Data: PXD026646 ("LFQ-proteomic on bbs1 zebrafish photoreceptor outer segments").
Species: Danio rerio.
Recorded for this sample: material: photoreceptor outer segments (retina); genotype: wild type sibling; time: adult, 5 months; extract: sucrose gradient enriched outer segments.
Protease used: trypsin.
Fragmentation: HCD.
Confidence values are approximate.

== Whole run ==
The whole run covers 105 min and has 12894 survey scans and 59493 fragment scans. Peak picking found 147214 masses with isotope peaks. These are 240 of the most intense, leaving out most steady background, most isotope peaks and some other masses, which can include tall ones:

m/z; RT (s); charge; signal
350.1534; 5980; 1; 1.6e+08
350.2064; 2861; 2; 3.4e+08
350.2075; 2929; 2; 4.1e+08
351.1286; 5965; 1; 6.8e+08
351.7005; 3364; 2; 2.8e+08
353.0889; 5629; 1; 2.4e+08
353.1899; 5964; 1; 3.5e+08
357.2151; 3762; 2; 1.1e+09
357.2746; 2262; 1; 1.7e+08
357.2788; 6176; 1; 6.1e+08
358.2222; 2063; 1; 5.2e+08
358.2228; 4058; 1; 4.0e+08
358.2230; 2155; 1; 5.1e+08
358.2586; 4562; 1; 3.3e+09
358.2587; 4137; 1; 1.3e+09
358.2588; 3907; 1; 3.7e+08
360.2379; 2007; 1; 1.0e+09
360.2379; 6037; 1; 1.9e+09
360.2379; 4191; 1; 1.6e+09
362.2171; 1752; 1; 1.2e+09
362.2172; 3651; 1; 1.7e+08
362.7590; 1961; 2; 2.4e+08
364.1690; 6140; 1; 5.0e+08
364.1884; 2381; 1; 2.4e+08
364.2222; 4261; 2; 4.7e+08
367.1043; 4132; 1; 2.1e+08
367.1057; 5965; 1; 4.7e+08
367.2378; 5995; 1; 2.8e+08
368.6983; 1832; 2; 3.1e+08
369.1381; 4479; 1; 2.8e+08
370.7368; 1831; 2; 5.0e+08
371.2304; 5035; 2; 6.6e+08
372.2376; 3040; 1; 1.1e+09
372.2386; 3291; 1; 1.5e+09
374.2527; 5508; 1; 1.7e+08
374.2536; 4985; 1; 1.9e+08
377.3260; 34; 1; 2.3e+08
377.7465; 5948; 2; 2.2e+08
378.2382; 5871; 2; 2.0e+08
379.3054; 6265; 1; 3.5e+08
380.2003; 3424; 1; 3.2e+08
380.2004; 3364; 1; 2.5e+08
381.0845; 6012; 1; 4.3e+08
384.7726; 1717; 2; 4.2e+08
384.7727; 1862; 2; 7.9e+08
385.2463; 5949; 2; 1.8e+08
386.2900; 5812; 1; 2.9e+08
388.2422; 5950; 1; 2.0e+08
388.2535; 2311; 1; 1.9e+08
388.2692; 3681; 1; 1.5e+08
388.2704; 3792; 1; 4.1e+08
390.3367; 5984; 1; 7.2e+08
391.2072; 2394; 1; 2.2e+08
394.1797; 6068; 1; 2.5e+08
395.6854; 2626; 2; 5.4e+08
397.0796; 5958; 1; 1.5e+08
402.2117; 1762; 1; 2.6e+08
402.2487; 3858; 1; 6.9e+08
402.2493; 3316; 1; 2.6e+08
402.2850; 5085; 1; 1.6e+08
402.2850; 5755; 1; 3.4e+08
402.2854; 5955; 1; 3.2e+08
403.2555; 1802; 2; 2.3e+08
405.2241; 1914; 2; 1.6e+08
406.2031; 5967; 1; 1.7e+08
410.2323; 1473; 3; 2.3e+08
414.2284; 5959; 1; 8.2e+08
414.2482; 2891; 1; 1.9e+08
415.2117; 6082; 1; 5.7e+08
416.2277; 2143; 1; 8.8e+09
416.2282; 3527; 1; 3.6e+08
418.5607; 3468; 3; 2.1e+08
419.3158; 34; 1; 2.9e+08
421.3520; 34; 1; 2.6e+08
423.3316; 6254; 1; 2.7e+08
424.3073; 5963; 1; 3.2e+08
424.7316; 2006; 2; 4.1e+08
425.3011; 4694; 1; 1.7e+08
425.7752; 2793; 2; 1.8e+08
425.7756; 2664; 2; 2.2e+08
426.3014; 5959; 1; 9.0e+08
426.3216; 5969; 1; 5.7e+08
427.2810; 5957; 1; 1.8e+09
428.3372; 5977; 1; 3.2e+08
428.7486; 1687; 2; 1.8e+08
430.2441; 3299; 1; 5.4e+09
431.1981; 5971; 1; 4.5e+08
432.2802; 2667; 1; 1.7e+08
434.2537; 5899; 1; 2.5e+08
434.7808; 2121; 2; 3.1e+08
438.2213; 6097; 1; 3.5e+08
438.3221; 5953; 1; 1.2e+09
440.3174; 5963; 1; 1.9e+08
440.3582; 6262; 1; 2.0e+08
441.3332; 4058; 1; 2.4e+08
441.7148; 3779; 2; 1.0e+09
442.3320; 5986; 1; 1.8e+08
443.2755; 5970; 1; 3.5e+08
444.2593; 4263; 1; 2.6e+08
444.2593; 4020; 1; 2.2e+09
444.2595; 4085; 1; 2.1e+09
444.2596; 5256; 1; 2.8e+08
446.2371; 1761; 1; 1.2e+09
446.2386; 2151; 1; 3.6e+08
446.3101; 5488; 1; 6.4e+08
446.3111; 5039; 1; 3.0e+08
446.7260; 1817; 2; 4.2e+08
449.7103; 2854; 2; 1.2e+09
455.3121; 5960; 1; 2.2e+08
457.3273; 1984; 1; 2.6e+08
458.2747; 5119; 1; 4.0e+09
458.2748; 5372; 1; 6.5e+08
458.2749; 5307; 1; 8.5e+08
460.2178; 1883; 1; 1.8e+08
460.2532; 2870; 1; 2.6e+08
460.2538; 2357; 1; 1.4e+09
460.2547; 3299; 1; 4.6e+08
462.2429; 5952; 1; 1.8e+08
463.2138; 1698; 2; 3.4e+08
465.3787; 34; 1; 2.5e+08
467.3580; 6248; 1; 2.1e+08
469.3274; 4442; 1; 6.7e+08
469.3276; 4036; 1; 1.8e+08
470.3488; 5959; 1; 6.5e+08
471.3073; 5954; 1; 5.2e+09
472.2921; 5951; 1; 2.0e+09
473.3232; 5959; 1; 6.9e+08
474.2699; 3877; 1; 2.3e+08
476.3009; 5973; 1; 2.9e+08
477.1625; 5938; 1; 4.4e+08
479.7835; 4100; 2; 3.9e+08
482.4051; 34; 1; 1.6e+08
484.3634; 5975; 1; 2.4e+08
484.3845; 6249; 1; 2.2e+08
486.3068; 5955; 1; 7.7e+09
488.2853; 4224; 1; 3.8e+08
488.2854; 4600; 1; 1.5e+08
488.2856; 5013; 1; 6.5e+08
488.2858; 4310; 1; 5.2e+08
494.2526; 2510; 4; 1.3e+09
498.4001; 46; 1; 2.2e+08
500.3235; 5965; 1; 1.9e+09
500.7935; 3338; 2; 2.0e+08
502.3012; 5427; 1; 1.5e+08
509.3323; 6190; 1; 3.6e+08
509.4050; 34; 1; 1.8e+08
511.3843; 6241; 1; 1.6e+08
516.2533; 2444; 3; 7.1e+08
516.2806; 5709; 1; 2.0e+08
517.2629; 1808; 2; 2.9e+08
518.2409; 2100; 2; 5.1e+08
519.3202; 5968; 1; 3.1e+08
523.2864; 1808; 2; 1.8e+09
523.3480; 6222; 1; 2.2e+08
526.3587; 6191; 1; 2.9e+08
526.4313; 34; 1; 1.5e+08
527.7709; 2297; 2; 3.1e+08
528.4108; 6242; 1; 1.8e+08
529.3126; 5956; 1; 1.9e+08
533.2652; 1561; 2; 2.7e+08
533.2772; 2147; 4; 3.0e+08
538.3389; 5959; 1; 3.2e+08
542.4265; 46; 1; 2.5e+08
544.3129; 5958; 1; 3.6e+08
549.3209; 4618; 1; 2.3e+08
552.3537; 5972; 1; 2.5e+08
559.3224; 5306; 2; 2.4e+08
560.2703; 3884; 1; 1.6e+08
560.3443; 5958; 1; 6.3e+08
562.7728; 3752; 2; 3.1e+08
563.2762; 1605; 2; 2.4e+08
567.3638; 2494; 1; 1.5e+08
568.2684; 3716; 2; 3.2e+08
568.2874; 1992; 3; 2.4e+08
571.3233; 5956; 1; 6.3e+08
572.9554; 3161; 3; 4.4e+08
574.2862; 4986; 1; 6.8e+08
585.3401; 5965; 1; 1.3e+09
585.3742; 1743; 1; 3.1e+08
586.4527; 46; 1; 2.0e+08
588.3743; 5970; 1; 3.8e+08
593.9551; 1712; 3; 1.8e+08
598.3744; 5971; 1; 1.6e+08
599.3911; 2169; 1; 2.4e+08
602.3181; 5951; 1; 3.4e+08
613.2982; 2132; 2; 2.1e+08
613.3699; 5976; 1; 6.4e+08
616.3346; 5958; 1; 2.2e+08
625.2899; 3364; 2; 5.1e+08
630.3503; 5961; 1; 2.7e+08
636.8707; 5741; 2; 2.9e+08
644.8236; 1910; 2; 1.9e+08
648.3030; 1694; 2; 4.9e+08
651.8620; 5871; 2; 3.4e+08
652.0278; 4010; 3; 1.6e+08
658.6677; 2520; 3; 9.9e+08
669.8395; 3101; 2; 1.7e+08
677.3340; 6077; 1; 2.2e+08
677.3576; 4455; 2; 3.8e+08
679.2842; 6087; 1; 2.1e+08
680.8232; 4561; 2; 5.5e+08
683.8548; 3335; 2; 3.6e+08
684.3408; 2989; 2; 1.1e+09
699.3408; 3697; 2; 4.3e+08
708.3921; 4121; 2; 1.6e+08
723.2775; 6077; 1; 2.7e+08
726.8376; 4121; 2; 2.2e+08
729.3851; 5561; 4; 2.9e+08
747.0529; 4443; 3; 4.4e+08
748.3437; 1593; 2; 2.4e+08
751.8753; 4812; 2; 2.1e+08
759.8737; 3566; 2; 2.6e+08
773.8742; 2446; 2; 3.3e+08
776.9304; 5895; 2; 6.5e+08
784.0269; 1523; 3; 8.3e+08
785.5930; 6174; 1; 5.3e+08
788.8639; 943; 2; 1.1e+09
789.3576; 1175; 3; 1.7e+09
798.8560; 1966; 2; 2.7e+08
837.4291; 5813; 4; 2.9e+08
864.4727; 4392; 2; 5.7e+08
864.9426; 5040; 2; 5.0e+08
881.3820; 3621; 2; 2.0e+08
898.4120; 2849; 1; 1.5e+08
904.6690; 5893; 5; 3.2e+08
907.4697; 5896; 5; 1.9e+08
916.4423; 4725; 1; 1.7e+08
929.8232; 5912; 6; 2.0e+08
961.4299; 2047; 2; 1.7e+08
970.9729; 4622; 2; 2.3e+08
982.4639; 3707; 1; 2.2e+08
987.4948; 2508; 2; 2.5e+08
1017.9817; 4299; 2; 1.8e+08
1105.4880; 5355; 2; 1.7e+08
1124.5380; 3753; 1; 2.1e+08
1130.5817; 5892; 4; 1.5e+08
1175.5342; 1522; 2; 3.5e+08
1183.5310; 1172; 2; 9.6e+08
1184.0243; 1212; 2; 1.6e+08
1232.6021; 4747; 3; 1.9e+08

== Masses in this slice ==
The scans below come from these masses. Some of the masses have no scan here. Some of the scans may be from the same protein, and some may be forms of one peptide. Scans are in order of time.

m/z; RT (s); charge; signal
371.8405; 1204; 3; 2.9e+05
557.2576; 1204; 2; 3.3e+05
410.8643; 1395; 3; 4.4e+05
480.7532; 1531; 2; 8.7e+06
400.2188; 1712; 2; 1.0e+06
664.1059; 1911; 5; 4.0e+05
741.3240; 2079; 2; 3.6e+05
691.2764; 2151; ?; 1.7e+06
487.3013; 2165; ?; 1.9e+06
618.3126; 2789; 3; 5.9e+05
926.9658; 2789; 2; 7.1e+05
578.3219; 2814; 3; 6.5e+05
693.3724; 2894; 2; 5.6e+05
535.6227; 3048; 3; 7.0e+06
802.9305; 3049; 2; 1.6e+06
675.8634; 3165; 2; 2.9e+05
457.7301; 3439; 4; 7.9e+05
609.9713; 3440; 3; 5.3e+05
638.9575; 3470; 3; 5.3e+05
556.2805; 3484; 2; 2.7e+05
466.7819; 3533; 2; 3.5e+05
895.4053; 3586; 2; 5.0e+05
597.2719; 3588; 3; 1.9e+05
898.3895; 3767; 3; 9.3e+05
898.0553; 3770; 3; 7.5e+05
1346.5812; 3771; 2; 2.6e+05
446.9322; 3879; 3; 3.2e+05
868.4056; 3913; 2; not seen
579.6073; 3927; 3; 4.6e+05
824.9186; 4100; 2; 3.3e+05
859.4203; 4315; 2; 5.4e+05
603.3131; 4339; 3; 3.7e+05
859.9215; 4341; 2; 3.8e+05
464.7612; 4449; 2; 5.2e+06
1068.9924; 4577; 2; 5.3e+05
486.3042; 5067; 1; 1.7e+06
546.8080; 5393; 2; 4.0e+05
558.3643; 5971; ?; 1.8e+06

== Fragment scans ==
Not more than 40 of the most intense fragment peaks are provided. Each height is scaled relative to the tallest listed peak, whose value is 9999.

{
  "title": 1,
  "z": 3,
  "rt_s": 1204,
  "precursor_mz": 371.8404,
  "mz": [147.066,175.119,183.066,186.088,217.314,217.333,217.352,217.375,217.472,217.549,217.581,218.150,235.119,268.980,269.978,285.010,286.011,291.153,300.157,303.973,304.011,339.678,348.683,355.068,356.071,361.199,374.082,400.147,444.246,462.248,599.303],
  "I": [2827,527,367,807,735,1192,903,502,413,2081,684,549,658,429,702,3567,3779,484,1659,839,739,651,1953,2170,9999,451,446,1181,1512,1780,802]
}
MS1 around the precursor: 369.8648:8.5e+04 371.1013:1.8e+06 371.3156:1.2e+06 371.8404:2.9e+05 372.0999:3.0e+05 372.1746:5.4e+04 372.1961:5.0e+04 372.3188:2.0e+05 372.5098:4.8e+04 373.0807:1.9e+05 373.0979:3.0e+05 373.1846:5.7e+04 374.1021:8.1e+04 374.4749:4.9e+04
Interpreted peaks:
348.68 → y5++
462.25 → y3
300.16 → y4++
400.15 → b4-H2O
599.30 → y4
339.68 → y5-H2O++
175.12 → y1
291.15 → y4-H2O++
361.20 → y2
Peptide: QSSDPHTWR [almost certain]
Protein: Solute carrier family 12 member 7 isoform X1 (slc12a7b, A0A8M2BA14)

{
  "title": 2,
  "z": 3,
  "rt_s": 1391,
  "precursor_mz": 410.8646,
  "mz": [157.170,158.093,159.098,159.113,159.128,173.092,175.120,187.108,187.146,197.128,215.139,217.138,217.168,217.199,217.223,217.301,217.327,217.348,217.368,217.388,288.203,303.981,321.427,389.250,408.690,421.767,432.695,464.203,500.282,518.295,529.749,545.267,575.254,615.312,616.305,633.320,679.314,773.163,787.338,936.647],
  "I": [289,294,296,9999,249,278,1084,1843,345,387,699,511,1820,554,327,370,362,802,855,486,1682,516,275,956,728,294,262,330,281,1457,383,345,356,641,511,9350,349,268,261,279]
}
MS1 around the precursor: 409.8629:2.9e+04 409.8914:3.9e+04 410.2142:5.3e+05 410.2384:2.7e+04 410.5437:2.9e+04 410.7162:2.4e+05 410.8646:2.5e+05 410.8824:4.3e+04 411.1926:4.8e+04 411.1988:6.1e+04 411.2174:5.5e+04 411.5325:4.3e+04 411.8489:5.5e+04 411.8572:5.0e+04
Interpreted peaks:
288.20 → y2
175.12 → y1
408.69 → y6++
615.31 → y5-CH4SO
529.75 → y8++
679.31 → y5
464.20 → y7-H2O++
158.09 → y1-NH3
173.09 → b2
Peptide: ATIEHEM[+15.9949]DLR [highly likely]
Protein: ATPase family AAA domain containing 3 (atad3, Q6NZU8)

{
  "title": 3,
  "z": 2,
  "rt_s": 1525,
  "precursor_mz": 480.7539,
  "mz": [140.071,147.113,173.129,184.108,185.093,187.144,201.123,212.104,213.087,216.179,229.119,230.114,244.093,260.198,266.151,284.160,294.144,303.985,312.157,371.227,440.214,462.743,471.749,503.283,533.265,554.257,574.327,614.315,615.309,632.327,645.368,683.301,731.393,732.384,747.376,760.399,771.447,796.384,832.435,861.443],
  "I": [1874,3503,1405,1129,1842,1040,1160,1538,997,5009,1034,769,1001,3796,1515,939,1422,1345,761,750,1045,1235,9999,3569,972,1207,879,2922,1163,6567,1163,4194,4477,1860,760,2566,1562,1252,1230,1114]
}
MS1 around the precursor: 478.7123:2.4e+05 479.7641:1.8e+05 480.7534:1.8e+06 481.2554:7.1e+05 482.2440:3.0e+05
Interpreted peaks:
471.75 → prec-H2O++
632.33 → y5
731.39 → y6
683.30 → b6-H2O
260.20 → y2
503.28 → y4
147.11 → y1
614.32 → y5-H2O
212.10 → b2-H2O
173.13 → internal TV-CO
796.38 → b7-H2O
832.44 → y7
554.26 → b5-H2O
201.12 → internal TV
440.21 → b4-H2O
229.12 → internal VE
244.09 → internal EN
213.09 → b2-NH3
230.11 → b2
312.16 → b3-NH3
371.23 → y3-H2O
Peptide: QTVENELK [almost certain]
Protein: 14-3-3 protein epsilon (ywhae2, Q5CZQ1)

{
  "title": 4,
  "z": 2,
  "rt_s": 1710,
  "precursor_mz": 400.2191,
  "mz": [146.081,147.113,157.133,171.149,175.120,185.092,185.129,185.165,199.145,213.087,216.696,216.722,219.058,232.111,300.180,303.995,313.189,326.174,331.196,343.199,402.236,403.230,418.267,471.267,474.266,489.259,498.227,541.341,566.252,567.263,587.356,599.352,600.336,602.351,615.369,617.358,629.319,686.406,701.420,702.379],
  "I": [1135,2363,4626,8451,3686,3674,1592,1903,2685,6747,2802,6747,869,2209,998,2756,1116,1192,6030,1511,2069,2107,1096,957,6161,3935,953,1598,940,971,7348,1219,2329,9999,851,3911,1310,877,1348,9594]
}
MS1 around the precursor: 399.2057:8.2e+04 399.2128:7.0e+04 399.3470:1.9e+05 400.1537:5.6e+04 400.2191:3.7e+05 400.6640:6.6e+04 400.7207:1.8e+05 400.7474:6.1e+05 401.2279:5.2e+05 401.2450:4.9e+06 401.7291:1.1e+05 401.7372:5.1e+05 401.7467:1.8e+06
Interpreted peaks:
702.38 → y6
587.36 → y5
213.09 → b2
474.27 → y4
175.12 → y1
185.09 → a2
403.23 → y3
326.17 → b3
Peptide: PDLAVER [almost certain]
Protein: 26S proteasome non-ATPase regulatory subunit 7 (psmd7, Q7ZYX7)

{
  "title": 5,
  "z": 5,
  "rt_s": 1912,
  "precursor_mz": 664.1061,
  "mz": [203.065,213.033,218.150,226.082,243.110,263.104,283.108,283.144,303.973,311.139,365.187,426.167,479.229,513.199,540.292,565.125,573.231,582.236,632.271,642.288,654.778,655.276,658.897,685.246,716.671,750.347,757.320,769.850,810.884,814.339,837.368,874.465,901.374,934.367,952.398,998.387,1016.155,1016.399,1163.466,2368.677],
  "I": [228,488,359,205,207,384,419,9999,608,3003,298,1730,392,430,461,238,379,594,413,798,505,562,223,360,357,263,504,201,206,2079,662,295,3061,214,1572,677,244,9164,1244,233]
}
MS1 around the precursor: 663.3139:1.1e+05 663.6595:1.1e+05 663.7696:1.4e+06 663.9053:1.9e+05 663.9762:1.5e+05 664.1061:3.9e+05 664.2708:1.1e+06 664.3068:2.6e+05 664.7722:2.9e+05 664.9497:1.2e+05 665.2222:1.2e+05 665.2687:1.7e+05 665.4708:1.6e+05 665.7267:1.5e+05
Interpreted peaks:
642.29 → b12++
655.28 → b18+++
540.29 → y4
513.20 → b5-NH3
243.11 → b2
226.08 → b2-NH3
Peptide: NQSEAHSSSLQNQNTAHEQQDEAQLIHDR isolated at M+1 [about even]
Protein: Solute carrier family 12 member 7 isoform X1 (slc12a7b, A0A8M2BA14), if the peptide is right

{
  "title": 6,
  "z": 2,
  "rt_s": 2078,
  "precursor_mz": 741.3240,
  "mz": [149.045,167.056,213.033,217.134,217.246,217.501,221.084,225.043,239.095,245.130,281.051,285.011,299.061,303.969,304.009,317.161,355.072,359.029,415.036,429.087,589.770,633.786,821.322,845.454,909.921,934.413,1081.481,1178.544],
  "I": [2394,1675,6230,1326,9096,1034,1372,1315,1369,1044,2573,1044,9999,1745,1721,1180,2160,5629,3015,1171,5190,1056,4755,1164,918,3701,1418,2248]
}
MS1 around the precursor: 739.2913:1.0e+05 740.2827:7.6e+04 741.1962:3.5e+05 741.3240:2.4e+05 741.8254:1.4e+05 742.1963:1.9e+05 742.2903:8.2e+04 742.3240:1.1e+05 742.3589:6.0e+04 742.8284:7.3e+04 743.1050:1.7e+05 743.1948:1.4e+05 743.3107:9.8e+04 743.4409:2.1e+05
Interpreted peaks:
589.77 → y10++
821.32 → y7
934.41 → y8
1178.54 → y10
1081.48 → y9
Peptide: ESSPFINNTDDDK [highly likely]
Protein: Solute carrier family 12 member 7 isoform X1 (slc12a7b, A0A8M2BA14)

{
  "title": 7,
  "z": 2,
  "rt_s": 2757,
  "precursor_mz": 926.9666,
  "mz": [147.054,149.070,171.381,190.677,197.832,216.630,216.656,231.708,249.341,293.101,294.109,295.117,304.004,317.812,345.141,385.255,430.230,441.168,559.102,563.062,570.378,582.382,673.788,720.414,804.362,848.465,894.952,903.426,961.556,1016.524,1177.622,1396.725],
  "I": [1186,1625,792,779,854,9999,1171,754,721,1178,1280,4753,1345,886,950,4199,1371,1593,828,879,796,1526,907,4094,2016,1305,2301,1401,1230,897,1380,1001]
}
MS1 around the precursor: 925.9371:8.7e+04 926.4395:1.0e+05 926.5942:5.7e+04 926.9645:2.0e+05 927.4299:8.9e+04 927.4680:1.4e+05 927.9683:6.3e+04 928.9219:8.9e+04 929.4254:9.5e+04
Interpreted peaks:
385.26 → y3
720.41 → y6
1177.62 → y10
848.47 → y7
961.56 → y8
345.14 → b4
Peptide: AASDIAM[+15.9949]TDLQPTHPIR [highly likely]
Protein: a variant or close relative of 14-3-3 protein epsilon (ywhae2, Q5CZQ1)

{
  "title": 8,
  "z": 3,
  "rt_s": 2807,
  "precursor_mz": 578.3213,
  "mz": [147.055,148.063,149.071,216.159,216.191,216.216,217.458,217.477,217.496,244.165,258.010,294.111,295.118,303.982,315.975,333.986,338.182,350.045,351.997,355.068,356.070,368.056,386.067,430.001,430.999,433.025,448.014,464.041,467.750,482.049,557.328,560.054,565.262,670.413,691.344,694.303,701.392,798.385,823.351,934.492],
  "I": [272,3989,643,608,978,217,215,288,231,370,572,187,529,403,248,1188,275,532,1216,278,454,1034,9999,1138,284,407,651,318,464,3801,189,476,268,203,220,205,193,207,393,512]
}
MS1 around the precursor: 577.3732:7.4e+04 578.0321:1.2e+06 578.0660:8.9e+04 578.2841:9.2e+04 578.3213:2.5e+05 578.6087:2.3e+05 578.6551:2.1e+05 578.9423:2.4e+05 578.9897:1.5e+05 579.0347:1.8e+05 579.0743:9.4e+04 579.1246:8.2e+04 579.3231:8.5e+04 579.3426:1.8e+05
Interpreted peaks:
934.49 → y8
467.75 → y8++
244.17 → y2
670.41 → b6
557.33 → b5
Peptide: KLVSEIEPEVHEVPK [highly likely]
Protein: RD3 domain-containing protein (wu:fk56e01, A3KNK2)

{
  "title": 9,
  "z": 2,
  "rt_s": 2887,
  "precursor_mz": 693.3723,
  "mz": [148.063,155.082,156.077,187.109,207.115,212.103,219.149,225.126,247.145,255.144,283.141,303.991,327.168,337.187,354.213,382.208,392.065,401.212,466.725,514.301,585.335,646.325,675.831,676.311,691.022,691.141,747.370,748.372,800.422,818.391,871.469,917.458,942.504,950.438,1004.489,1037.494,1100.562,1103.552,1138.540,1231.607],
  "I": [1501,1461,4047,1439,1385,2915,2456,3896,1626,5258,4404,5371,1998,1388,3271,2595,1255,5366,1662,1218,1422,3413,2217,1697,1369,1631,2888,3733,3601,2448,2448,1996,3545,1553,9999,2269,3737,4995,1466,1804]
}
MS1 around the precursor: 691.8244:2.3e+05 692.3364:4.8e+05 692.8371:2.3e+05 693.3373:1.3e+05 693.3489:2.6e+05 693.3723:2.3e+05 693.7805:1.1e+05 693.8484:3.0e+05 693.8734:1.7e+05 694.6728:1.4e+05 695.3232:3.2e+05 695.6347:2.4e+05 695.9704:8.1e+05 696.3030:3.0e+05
Interpreted peaks:
401.21 → y3
1100.56 → y11
800.42 → y7
942.50 → y9
871.47 → y8
187.11 → b2
585.34 → y5
514.30 → y4
Peptide: VSVSAAASQALPER [almost certain]
Protein: hydroxymethylglutaryl-CoA lyase (hmgcl, Q7ZV32)

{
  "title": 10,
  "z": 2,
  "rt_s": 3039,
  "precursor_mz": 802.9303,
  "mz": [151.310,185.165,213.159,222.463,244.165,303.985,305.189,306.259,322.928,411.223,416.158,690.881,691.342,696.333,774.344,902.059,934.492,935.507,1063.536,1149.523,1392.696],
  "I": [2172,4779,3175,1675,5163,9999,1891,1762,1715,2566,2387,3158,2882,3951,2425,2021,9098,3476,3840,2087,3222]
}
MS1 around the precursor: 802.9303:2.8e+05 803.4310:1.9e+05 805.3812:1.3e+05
Interpreted peaks:
934.49 → y8
244.17 → y2
185.17 → a2
1063.54 → y9
1392.70 → y12
213.16 → b2
691.34 → internal PEVHEV
411.22 → b4-H2O
Peptide: LVSEIEPEVHEVPK [highly likely]
Protein: RD3 domain-containing protein (wu:fk56e01, A3KNK2)

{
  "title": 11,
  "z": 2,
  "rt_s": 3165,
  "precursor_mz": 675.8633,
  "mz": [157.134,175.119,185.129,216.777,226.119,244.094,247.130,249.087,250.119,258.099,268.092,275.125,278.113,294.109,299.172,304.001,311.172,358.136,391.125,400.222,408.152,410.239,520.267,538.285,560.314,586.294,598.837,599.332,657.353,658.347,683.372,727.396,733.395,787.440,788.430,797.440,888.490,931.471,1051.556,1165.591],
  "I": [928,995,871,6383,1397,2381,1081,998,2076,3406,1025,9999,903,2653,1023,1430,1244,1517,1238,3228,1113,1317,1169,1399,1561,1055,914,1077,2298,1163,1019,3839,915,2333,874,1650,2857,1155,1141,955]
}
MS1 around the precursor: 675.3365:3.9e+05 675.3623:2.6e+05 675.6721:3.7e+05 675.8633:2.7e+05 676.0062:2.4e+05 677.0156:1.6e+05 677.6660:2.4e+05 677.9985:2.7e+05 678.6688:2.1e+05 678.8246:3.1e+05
Interpreted peaks:
888.49 → y8
787.44 → y7
560.31 → y5
1051.56 → y9
299.17 → b3
175.12 → y1
1165.59 → y10
157.13 → a2
185.13 → b2
Peptide: LANYTNLTQGVR isolated at M+1 [almost certain]
Protein: Solute carrier family 12 member 7 isoform X1 (slc12a7b, A0A8M2BA14)

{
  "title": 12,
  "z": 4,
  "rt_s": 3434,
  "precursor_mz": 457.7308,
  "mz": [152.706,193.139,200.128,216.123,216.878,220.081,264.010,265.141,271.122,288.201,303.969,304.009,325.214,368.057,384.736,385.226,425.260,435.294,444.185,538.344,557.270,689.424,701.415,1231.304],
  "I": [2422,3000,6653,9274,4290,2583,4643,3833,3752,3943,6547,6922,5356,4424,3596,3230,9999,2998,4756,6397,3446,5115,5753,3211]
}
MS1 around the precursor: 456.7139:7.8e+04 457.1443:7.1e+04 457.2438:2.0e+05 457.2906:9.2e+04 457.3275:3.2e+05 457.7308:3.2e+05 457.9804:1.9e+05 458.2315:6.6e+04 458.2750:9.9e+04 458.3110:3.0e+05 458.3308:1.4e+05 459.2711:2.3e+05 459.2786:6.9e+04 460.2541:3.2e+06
Interpreted peaks:
425.26 → y3
538.34 → y4
701.42 → y5
444.19 → b4
288.20 → y2
557.27 → b5
Peptide: GDDRLPAGTEDYIHIR [highly likely]
Protein: Eukaryotic translation initiation factor 1 (eif1, Q7ZUI8)

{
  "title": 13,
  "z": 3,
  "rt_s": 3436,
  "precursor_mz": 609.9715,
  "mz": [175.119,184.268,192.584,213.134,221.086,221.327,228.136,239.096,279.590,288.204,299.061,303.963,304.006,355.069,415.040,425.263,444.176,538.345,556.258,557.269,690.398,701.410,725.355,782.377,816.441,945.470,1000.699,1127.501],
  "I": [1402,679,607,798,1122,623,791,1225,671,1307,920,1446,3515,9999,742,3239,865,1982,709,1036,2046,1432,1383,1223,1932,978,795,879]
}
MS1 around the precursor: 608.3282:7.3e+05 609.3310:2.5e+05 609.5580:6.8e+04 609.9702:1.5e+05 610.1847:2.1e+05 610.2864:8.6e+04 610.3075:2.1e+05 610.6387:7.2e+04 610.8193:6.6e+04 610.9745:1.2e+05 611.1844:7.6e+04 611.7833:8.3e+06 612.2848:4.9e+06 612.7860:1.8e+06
The same neutral mass as scan 12, in a different charge state and at about the same time. Shared peaks include scan 12's b4, b5, y2, y3, y4 and y5.
Interpreted peaks:
425.26 → y3
538.35 → y4
816.44 → y6
701.41 → y5
175.12 → y1
725.36 → b7
288.20 → y2
782.38 → b8
557.27 → b5
945.47 → y7
1127.50 → b11
444.18 → b4
213.13 → y3++
Peptide: GDDRLPAGTEDYIHIR [almost certain]
Protein: Eukaryotic translation initiation factor 1 (eif1, Q7ZUI8)

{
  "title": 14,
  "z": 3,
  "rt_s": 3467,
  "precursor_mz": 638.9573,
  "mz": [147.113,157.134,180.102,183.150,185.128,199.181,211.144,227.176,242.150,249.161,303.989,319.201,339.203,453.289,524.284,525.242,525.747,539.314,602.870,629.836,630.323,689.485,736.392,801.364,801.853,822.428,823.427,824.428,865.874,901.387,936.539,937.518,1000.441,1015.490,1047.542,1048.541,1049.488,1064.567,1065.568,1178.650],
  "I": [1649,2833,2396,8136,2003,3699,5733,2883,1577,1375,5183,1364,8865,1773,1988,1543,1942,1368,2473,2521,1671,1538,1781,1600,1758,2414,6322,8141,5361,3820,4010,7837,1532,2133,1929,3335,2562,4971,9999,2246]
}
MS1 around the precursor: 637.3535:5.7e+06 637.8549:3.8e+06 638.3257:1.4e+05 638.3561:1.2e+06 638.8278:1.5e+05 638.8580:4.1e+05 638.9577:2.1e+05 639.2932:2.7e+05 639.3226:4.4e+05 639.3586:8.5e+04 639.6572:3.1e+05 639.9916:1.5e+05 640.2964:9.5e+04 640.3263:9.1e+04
Interpreted peaks:
865.87 → y14++
901.39 → y15++
157.13 → a2
185.13 → b2
147.11 → y1
801.36 → y13++
Peptide: LAEQAERYDEMVDSMK [highly likely]
Protein: a variant or close relative of 14-3-3 protein epsilon (ywhae2, Q5CZQ1)

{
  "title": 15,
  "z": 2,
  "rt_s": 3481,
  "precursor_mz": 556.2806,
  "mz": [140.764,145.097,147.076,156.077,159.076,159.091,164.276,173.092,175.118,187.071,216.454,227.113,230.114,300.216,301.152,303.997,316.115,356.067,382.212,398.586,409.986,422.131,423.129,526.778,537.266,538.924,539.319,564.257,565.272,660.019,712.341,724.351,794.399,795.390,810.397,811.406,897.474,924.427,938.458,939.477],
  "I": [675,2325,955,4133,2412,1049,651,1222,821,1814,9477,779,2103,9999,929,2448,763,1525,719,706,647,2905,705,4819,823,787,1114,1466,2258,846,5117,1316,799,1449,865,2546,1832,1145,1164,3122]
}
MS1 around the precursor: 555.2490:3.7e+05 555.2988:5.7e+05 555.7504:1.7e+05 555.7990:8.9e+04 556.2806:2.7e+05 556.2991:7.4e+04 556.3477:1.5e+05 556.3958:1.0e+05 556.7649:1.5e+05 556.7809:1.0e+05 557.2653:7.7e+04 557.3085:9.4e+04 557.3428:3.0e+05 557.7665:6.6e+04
Interpreted peaks:
712.34 → y6
939.48 → y9
811.41 → y7
145.10 → a2
565.27 → y5
230.11 → b3
173.09 → b2
301.15 → b4
175.12 → y1
382.21 → b5-H2O
Peptide: TAGAVFGEGFR [almost certain]
Protein: ATPase family AAA domain containing 3 (atad3, Q6NZU8)

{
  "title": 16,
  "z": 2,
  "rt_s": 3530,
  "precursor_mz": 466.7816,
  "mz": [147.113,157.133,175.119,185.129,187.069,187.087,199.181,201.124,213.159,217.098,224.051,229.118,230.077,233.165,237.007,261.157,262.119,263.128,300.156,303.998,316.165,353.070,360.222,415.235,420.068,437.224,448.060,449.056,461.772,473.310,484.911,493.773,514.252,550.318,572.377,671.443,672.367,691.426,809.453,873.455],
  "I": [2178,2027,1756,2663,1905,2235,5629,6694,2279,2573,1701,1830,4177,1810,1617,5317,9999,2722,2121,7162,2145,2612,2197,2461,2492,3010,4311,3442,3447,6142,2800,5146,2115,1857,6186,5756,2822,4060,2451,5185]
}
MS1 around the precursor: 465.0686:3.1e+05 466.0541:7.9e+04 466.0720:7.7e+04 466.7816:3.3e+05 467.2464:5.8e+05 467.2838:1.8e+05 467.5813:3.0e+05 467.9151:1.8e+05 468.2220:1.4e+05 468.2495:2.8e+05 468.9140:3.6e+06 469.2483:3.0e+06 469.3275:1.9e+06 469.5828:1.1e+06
Interpreted peaks:
262.12 → b2
572.38 → y5
473.31 → y4
671.44 → y6
261.16 → y2
360.22 → y3
147.11 → y1
Peptide: FNVVLVNK [almost certain]
Protein: arylamine N-acetyltransferase (zgc:101040, Q6DEG7)

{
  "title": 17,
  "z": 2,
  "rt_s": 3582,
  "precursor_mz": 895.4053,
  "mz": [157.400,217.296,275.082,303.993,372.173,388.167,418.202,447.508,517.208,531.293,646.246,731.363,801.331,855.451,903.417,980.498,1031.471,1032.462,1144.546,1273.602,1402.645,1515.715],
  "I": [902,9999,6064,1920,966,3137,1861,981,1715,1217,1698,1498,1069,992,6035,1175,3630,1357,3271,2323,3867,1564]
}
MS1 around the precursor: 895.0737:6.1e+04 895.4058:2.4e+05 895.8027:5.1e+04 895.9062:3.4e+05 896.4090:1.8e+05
Interpreted peaks:
275.08 → b2
903.42 → y8
1402.65 → y12
1031.47 → y9
1144.55 → y10
388.17 → b3
1273.60 → y11
418.20 → y3
517.21 → b4
646.25 → b5
1515.72 → y13
731.36 → y6
531.29 → y4
Peptide: NC[+57.0215]LEELQGDAELQDR [almost certain]
Protein: RD3 domain-containing protein (wu:fk56e01, A3KNK2)

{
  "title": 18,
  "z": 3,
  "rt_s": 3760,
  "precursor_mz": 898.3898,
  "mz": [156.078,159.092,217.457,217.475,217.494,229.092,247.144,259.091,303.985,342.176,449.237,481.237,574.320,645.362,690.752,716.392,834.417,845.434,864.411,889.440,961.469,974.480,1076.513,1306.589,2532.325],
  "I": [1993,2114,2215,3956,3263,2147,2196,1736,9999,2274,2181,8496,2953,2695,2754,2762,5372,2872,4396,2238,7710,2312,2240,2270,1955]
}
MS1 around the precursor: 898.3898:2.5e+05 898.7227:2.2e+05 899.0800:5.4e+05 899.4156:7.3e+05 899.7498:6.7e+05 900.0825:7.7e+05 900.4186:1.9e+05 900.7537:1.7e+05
Interpreted peaks:
574.32 → y5
845.43 → y8
716.39 → y7
645.36 → y6
974.48 → y9
342.18 → b3
229.09 → b2
159.09 → imm(W)
Peptide: NNLQEENTWSDEEEEEAAEQVAK isolated at M+1 [highly likely]
Protein: RD3 domain-containing protein (wu:fk56e01, A3KNK2)

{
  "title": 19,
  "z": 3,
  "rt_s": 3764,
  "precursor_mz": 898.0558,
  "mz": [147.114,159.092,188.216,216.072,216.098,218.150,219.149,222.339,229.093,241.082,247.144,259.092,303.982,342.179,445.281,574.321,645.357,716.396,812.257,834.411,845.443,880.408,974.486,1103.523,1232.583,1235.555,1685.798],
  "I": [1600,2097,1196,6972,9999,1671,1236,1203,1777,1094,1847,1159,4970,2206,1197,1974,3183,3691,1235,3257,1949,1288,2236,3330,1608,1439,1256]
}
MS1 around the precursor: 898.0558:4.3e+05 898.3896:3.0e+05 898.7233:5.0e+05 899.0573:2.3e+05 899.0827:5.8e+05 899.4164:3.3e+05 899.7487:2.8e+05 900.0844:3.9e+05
Interpreted peaks:
216.10 → internal NT
716.40 → y7
1103.52 → y10
645.36 → y6
974.49 → y9
342.18 → b3
159.09 → imm(W)
574.32 → y5
845.44 → y8
229.09 → b2
218.15 → y2
1232.58 → y11
147.11 → y1
445.28 → y4
259.09 → internal EE
241.08 → internal EE-H2O
Peptide: NNLQEENTWSDEEEEEAAEQVAK [almost certain]
Protein: RD3 domain-containing protein (wu:fk56e01, A3KNK2)

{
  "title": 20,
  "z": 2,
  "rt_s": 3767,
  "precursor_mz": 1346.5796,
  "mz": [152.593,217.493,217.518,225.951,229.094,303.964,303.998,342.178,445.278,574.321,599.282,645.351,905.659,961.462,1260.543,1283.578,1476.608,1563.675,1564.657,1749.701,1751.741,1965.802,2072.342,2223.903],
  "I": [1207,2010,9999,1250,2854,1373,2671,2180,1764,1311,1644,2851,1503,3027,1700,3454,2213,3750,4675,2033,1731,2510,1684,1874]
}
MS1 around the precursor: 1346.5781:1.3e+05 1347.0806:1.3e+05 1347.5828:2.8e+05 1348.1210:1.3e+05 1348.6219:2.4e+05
The same neutral mass as scan 19, at another charge and at about the same time. The peaks in common include scan 19's b2, b3, y4, y5 and y6.
Interpreted peaks:
1563.68 → y14
229.09 → b2
645.35 → y6
342.18 → b3
445.28 → y4
599.28 → b5
574.32 → y5
Peptide: NNLQEENTWSDEEEEEAAEQVAK [highly likely]
Protein: RD3 domain-containing protein (wu:fk56e01, A3KNK2)

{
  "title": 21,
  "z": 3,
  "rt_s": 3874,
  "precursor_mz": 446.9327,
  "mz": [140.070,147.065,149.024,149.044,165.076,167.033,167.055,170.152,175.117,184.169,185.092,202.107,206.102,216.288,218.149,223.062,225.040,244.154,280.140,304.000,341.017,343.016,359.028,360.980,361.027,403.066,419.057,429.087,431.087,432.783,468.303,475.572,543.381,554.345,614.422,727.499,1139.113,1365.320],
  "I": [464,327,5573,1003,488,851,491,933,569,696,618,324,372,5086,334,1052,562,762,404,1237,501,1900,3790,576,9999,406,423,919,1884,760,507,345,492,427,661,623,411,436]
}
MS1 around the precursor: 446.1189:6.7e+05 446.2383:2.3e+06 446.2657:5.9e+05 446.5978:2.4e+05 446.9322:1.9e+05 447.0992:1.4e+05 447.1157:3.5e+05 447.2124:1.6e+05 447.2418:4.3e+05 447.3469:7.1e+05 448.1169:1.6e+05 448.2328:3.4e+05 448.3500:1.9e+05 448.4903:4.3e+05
Interpreted peaks:
432.78 → y8++
614.42 → y6
727.50 → y7
468.30 → y9++
543.38 → y5
554.35 → y11++
218.15 → y2
Peptide: ETTAAHLALLVAK isolated at M+1 [highly likely]
Protein: Solute carrier family 12 member 7 isoform X1 (slc12a7b, A0A8M2BA14)

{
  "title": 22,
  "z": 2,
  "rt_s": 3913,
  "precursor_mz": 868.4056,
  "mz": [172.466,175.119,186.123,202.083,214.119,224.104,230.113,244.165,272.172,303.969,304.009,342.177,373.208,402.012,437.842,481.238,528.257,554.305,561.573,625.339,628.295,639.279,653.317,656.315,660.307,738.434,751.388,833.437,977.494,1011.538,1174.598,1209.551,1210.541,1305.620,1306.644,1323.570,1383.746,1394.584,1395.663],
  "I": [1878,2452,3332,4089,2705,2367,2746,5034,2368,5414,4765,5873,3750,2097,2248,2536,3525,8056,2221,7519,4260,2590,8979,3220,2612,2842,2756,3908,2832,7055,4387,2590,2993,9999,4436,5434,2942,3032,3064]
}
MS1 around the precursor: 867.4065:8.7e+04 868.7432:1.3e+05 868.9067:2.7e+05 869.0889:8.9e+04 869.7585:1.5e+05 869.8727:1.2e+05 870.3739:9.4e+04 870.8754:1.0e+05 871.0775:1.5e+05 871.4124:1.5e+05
Interpreted peaks:
554.31 → y5
625.34 → y6
1011.54 → y9
1174.60 → y10
202.08 → b2
738.43 → y7
175.12 → y1
272.17 → y2
Peptide: NSSSADYSWLAGPQPR [almost certain]
Protein: RD3 domain-containing protein (wu:fk56e01, A3KNK2)

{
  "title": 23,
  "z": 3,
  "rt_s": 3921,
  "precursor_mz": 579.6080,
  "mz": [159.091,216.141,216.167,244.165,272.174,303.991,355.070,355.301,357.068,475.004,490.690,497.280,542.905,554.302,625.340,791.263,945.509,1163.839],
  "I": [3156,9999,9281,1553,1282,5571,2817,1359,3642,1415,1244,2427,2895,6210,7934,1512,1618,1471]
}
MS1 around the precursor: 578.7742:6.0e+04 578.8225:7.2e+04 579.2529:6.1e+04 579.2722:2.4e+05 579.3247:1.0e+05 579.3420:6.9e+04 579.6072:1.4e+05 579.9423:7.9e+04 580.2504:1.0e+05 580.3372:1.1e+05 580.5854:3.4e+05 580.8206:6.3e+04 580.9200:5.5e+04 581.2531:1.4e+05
Interpreted peaks:
625.34 → y6
554.30 → y5
159.09 → imm(W)
497.28 → y4
272.17 → y2
Peptide: NSSSADYSWLAGPQPR isolated at M+1 [highly likely]
Protein: RD3 domain-containing protein (wu:fk56e01, A3KNK2)

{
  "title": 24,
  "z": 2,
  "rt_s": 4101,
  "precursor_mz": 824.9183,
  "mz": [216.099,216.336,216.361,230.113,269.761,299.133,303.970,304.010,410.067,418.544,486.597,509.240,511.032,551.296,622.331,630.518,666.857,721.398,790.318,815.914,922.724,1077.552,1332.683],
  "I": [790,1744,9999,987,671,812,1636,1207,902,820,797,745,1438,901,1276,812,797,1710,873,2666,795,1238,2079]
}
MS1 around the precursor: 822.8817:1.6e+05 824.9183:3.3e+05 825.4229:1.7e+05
Interpreted peaks:
815.91 → prec-H2O++
1332.68 → y12
721.40 → y6
622.33 → y5
1077.55 → y9
551.30 → y4
299.13 → b3-H2O
666.86 → y12++
216.10 → b2
Peptide: QSTPSAEQVVATFQR [highly likely]
Protein: Prefoldin subunit 2 (pfdn2, Q1JPY6)

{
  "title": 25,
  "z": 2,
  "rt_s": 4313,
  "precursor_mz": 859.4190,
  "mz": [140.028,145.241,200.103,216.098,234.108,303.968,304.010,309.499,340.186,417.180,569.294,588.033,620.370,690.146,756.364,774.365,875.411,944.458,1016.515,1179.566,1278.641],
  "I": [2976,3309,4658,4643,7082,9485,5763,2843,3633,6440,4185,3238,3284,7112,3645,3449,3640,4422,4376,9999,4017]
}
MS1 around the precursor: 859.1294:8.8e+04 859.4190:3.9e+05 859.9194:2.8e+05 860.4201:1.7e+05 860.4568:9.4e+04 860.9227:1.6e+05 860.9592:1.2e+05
Interpreted peaks:
234.11 → y2
417.18 → b4-H2O
216.10 → y2-H2O
944.46 → y9
756.36 → b7-H2O
875.41 → b8
340.19 → internal PEI
774.37 → b7
Peptide: SLSM[+15.9949]PEITPLEQAAQS [about even]
Protein: RD3 domain-containing protein (wu:fk56e01, A3KNK2), if the peptide is right

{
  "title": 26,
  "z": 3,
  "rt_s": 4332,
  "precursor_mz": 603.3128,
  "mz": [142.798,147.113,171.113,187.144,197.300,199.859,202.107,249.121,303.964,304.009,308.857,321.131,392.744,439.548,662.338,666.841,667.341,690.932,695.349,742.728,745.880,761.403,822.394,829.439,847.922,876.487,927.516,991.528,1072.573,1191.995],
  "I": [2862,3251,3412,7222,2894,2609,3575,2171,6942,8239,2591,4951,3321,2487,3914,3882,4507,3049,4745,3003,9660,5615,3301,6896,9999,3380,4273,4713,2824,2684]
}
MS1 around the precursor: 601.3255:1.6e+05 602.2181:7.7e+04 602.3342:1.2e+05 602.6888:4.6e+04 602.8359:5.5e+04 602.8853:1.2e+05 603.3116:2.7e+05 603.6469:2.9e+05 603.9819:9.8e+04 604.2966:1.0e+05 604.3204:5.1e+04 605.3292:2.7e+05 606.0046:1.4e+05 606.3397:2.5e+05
Interpreted peaks:
847.92 → y15++
745.88 → y13++
829.44 → y7
695.35 → y12++
667.34 → y11++ iso1
666.84 → y11++
171.11 → b2
1072.57 → y9
Peptide: IGFTGPYDKPDLDTLR [highly likely]
Protein: arylamine N-acetyltransferase (zgc:101040, Q6DEG7)

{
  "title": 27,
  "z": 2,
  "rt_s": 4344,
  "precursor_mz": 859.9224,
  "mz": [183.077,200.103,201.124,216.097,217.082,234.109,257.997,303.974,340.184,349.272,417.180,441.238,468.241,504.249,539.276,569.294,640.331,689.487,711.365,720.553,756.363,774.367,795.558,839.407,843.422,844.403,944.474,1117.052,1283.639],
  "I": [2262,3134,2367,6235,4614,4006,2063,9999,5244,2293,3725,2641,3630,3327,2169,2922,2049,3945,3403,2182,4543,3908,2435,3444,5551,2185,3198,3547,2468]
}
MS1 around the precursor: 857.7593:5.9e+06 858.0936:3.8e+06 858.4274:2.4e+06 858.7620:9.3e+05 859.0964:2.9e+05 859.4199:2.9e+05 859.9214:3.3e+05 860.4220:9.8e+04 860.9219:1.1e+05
Interpreted peaks:
216.10 → y2-H2O
843.42 → y8
340.18 → internal PEI
217.08 → y2-NH3
756.36 → b7-H2O
234.11 → y2
774.37 → b7
417.18 → b4-H2O
504.25 → y5
944.47 → y9
200.10 → internal QA
441.24 → internal PEIT
1283.64 → y12
201.12 → b2
Peptide: SLSM[+15.9949]PEITPLEQAAQS isolated at M+1 [highly likely]
Protein: RD3 domain-containing protein (wu:fk56e01, A3KNK2)

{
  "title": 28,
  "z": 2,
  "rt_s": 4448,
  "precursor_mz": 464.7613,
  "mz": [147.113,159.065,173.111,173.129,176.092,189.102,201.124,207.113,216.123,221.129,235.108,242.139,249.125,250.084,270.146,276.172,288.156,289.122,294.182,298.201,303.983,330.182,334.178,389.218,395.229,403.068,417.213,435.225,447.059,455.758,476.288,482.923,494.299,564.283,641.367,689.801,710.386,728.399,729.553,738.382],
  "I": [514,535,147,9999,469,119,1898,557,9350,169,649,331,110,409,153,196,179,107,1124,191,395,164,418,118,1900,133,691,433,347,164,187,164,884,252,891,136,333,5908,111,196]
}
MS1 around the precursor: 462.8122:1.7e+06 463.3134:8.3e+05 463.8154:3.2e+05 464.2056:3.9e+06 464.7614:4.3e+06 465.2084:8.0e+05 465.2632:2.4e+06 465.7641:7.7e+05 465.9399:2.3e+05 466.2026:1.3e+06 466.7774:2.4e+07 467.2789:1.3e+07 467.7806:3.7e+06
Interpreted peaks:
173.13 → a2
728.40 → y6
395.23 → y3
201.12 → b2
294.18 → y2
641.37 → y5
494.30 → y4
417.21 → b4-H2O
235.11 → internal SF
207.11 → internal SF-CO
147.11 → y1
435.23 → b4
334.18 → internal SFV
710.39 → y6-H2O
276.17 → y2-H2O
476.29 → y4-H2O
288.16 → b3
221.13 → internal TF-CO
455.76 → prec-H2O++
270.15 → b3-H2O
249.13 → internal TF
Peptide: SLSFVTFK [almost certain]
Protein: RD3 domain-containing protein (wu:fk56e01, A3KNK2)

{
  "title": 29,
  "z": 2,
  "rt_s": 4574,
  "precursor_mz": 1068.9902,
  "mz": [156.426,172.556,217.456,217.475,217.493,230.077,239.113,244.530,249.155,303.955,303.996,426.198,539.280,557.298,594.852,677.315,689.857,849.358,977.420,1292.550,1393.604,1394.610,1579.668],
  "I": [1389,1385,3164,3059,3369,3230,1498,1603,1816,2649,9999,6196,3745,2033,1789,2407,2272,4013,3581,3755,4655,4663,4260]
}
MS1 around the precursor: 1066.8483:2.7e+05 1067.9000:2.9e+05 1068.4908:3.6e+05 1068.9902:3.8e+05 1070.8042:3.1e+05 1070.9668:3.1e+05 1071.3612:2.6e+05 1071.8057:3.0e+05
Interpreted peaks:
426.20 → b4-H2O
1394.61 → y13 iso1
1393.60 → y13
1579.67 → y14
849.36 → y8
1292.55 → y12
539.28 → b5-H2O
977.42 → y9
230.08 → b2
677.32 → y6
557.30 → b5
Peptide: DNLTLWTSDIQGDGEEQSK isolated at M+1 [highly likely]
Protein: 14-3-3 protein epsilon (ywhae2, Q5CZQ1)

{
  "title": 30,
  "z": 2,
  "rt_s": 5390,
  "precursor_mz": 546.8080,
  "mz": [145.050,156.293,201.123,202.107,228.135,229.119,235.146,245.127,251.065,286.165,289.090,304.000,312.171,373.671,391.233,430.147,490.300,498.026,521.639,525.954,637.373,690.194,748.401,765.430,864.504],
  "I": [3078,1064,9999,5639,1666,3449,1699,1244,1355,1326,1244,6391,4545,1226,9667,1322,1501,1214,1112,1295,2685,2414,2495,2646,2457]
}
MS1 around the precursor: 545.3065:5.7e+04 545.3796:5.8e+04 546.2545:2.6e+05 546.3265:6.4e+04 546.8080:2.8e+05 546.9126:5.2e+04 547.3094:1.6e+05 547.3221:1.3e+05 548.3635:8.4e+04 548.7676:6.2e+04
Interpreted peaks:
201.12 → a2
391.23 → y3
229.12 → b2
637.37 → y5
765.43 → y6
748.40 → y6-NH3
864.50 → y7
228.14 → internal VQ
490.30 → y4
245.13 → internal PF
Peptide: DIVQFVPFK [almost certain]
Protein: Copine-3 (cpne1, A0A8M2BH47)

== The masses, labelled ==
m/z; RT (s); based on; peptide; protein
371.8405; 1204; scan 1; QSSDPHTWR; slc12a7b
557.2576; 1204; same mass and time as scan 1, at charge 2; QSSDPHTWR; slc12a7b
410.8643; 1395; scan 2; ATIEHEM[+15.9949]DLR; atad3
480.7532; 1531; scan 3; QTVENELK; ywhae2
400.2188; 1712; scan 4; PDLAVER; psmd7
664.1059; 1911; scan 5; NQSEAHSSSLQNQNTAHEQQDEAQLIHDR isolated at M+1 (uncertain); slc12a7b, if the peptide is right
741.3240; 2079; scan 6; ESSPFINNTDDDK; slc12a7b
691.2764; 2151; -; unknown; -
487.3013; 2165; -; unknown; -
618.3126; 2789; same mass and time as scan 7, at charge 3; AASDIAM[+15.9949]TDLQPTHPIR; a variant or close relative of ywhae2
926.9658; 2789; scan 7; AASDIAM[+15.9949]TDLQPTHPIR; a variant or close relative of ywhae2
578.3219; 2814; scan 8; KLVSEIEPEVHEVPK; wu:fk56e01
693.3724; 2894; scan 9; VSVSAAASQALPER; hmgcl
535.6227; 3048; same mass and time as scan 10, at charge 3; LVSEIEPEVHEVPK; wu:fk56e01
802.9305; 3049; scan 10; LVSEIEPEVHEVPK; wu:fk56e01
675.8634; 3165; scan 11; LANYTNLTQGVR isolated at M+1; slc12a7b
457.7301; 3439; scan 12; GDDRLPAGTEDYIHIR; eif1
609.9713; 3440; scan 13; GDDRLPAGTEDYIHIR; eif1
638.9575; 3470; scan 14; LAEQAERYDEMVDSMK; a variant or close relative of ywhae2
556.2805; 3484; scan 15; TAGAVFGEGFR; atad3
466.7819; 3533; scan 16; FNVVLVNK; arylamine N-acetyltransferase (Q6DEG7)
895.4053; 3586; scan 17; NC[+57.0215]LEELQGDAELQDR; wu:fk56e01
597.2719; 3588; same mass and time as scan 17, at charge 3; NC[+57.0215]LEELQGDAELQDR; wu:fk56e01
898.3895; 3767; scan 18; NNLQEENTWSDEEEEEAAEQVAK isolated at M+1; wu:fk56e01
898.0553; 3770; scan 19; NNLQEENTWSDEEEEEAAEQVAK; wu:fk56e01
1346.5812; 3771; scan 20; NNLQEENTWSDEEEEEAAEQVAK; wu:fk56e01
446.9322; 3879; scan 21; ETTAAHLALLVAK isolated at M+1; slc12a7b
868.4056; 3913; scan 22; NSSSADYSWLAGPQPR; wu:fk56e01
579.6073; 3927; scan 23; NSSSADYSWLAGPQPR isolated at M+1; wu:fk56e01
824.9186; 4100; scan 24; QSTPSAEQVVATFQR; pfdn2
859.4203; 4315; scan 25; SLSM[+15.9949]PEITPLEQAAQS (uncertain); wu:fk56e01, if the peptide is right
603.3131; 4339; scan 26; IGFTGPYDKPDLDTLR; arylamine N-acetyltransferase (Q6DEG7)
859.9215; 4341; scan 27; SLSM[+15.9949]PEITPLEQAAQS isolated at M+1; wu:fk56e01
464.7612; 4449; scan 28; SLSFVTFK; wu:fk56e01
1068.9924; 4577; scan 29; DNLTLWTSDIQGDGEEQSK isolated at M+1; ywhae2
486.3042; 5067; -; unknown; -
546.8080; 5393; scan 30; DIVQFVPFK; cpne1
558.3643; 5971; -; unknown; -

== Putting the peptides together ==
- Scans 1, 6, 11 and 21: 4 peptides of Solute carrier family 12 member 7 isoform X1 (slc12a7b, A0A8M2BA14). These scans cover residues 61-73, 102-113, 816-824 and 832-844 of its 1138 residues. Scan 5 may belong here too.
- Scans 2 and 15: 2 peptides of ATPase family AAA domain containing 3 (atad3, Q6NZU8). These scans cover residues 166-175 and 222-232 of its 621 residues.
- Scans 3, 7, 14 and 29: 4 peptides of 14-3-3 protein epsilon (ywhae2, Q5CZQ1) or of its close relatives.
- Scans 8, 10, 17, 18, 19, 20, 22, 23, 27 and 28: 7 peptides of RD3 domain-containing protein (wu:fk56e01, A3KNK2). These scans cover residues 55-70, 104-118, 126-140, 151-158, 176-198 and 207-222 of its 222 residues. Scan 25 may belong here too.
- Scans 16 and 26: 2 peptides of arylamine N-acetyltransferase (zgc:101040, Q6DEG7). These scans cover residues 10-25 and 271-278 of its 290 residues.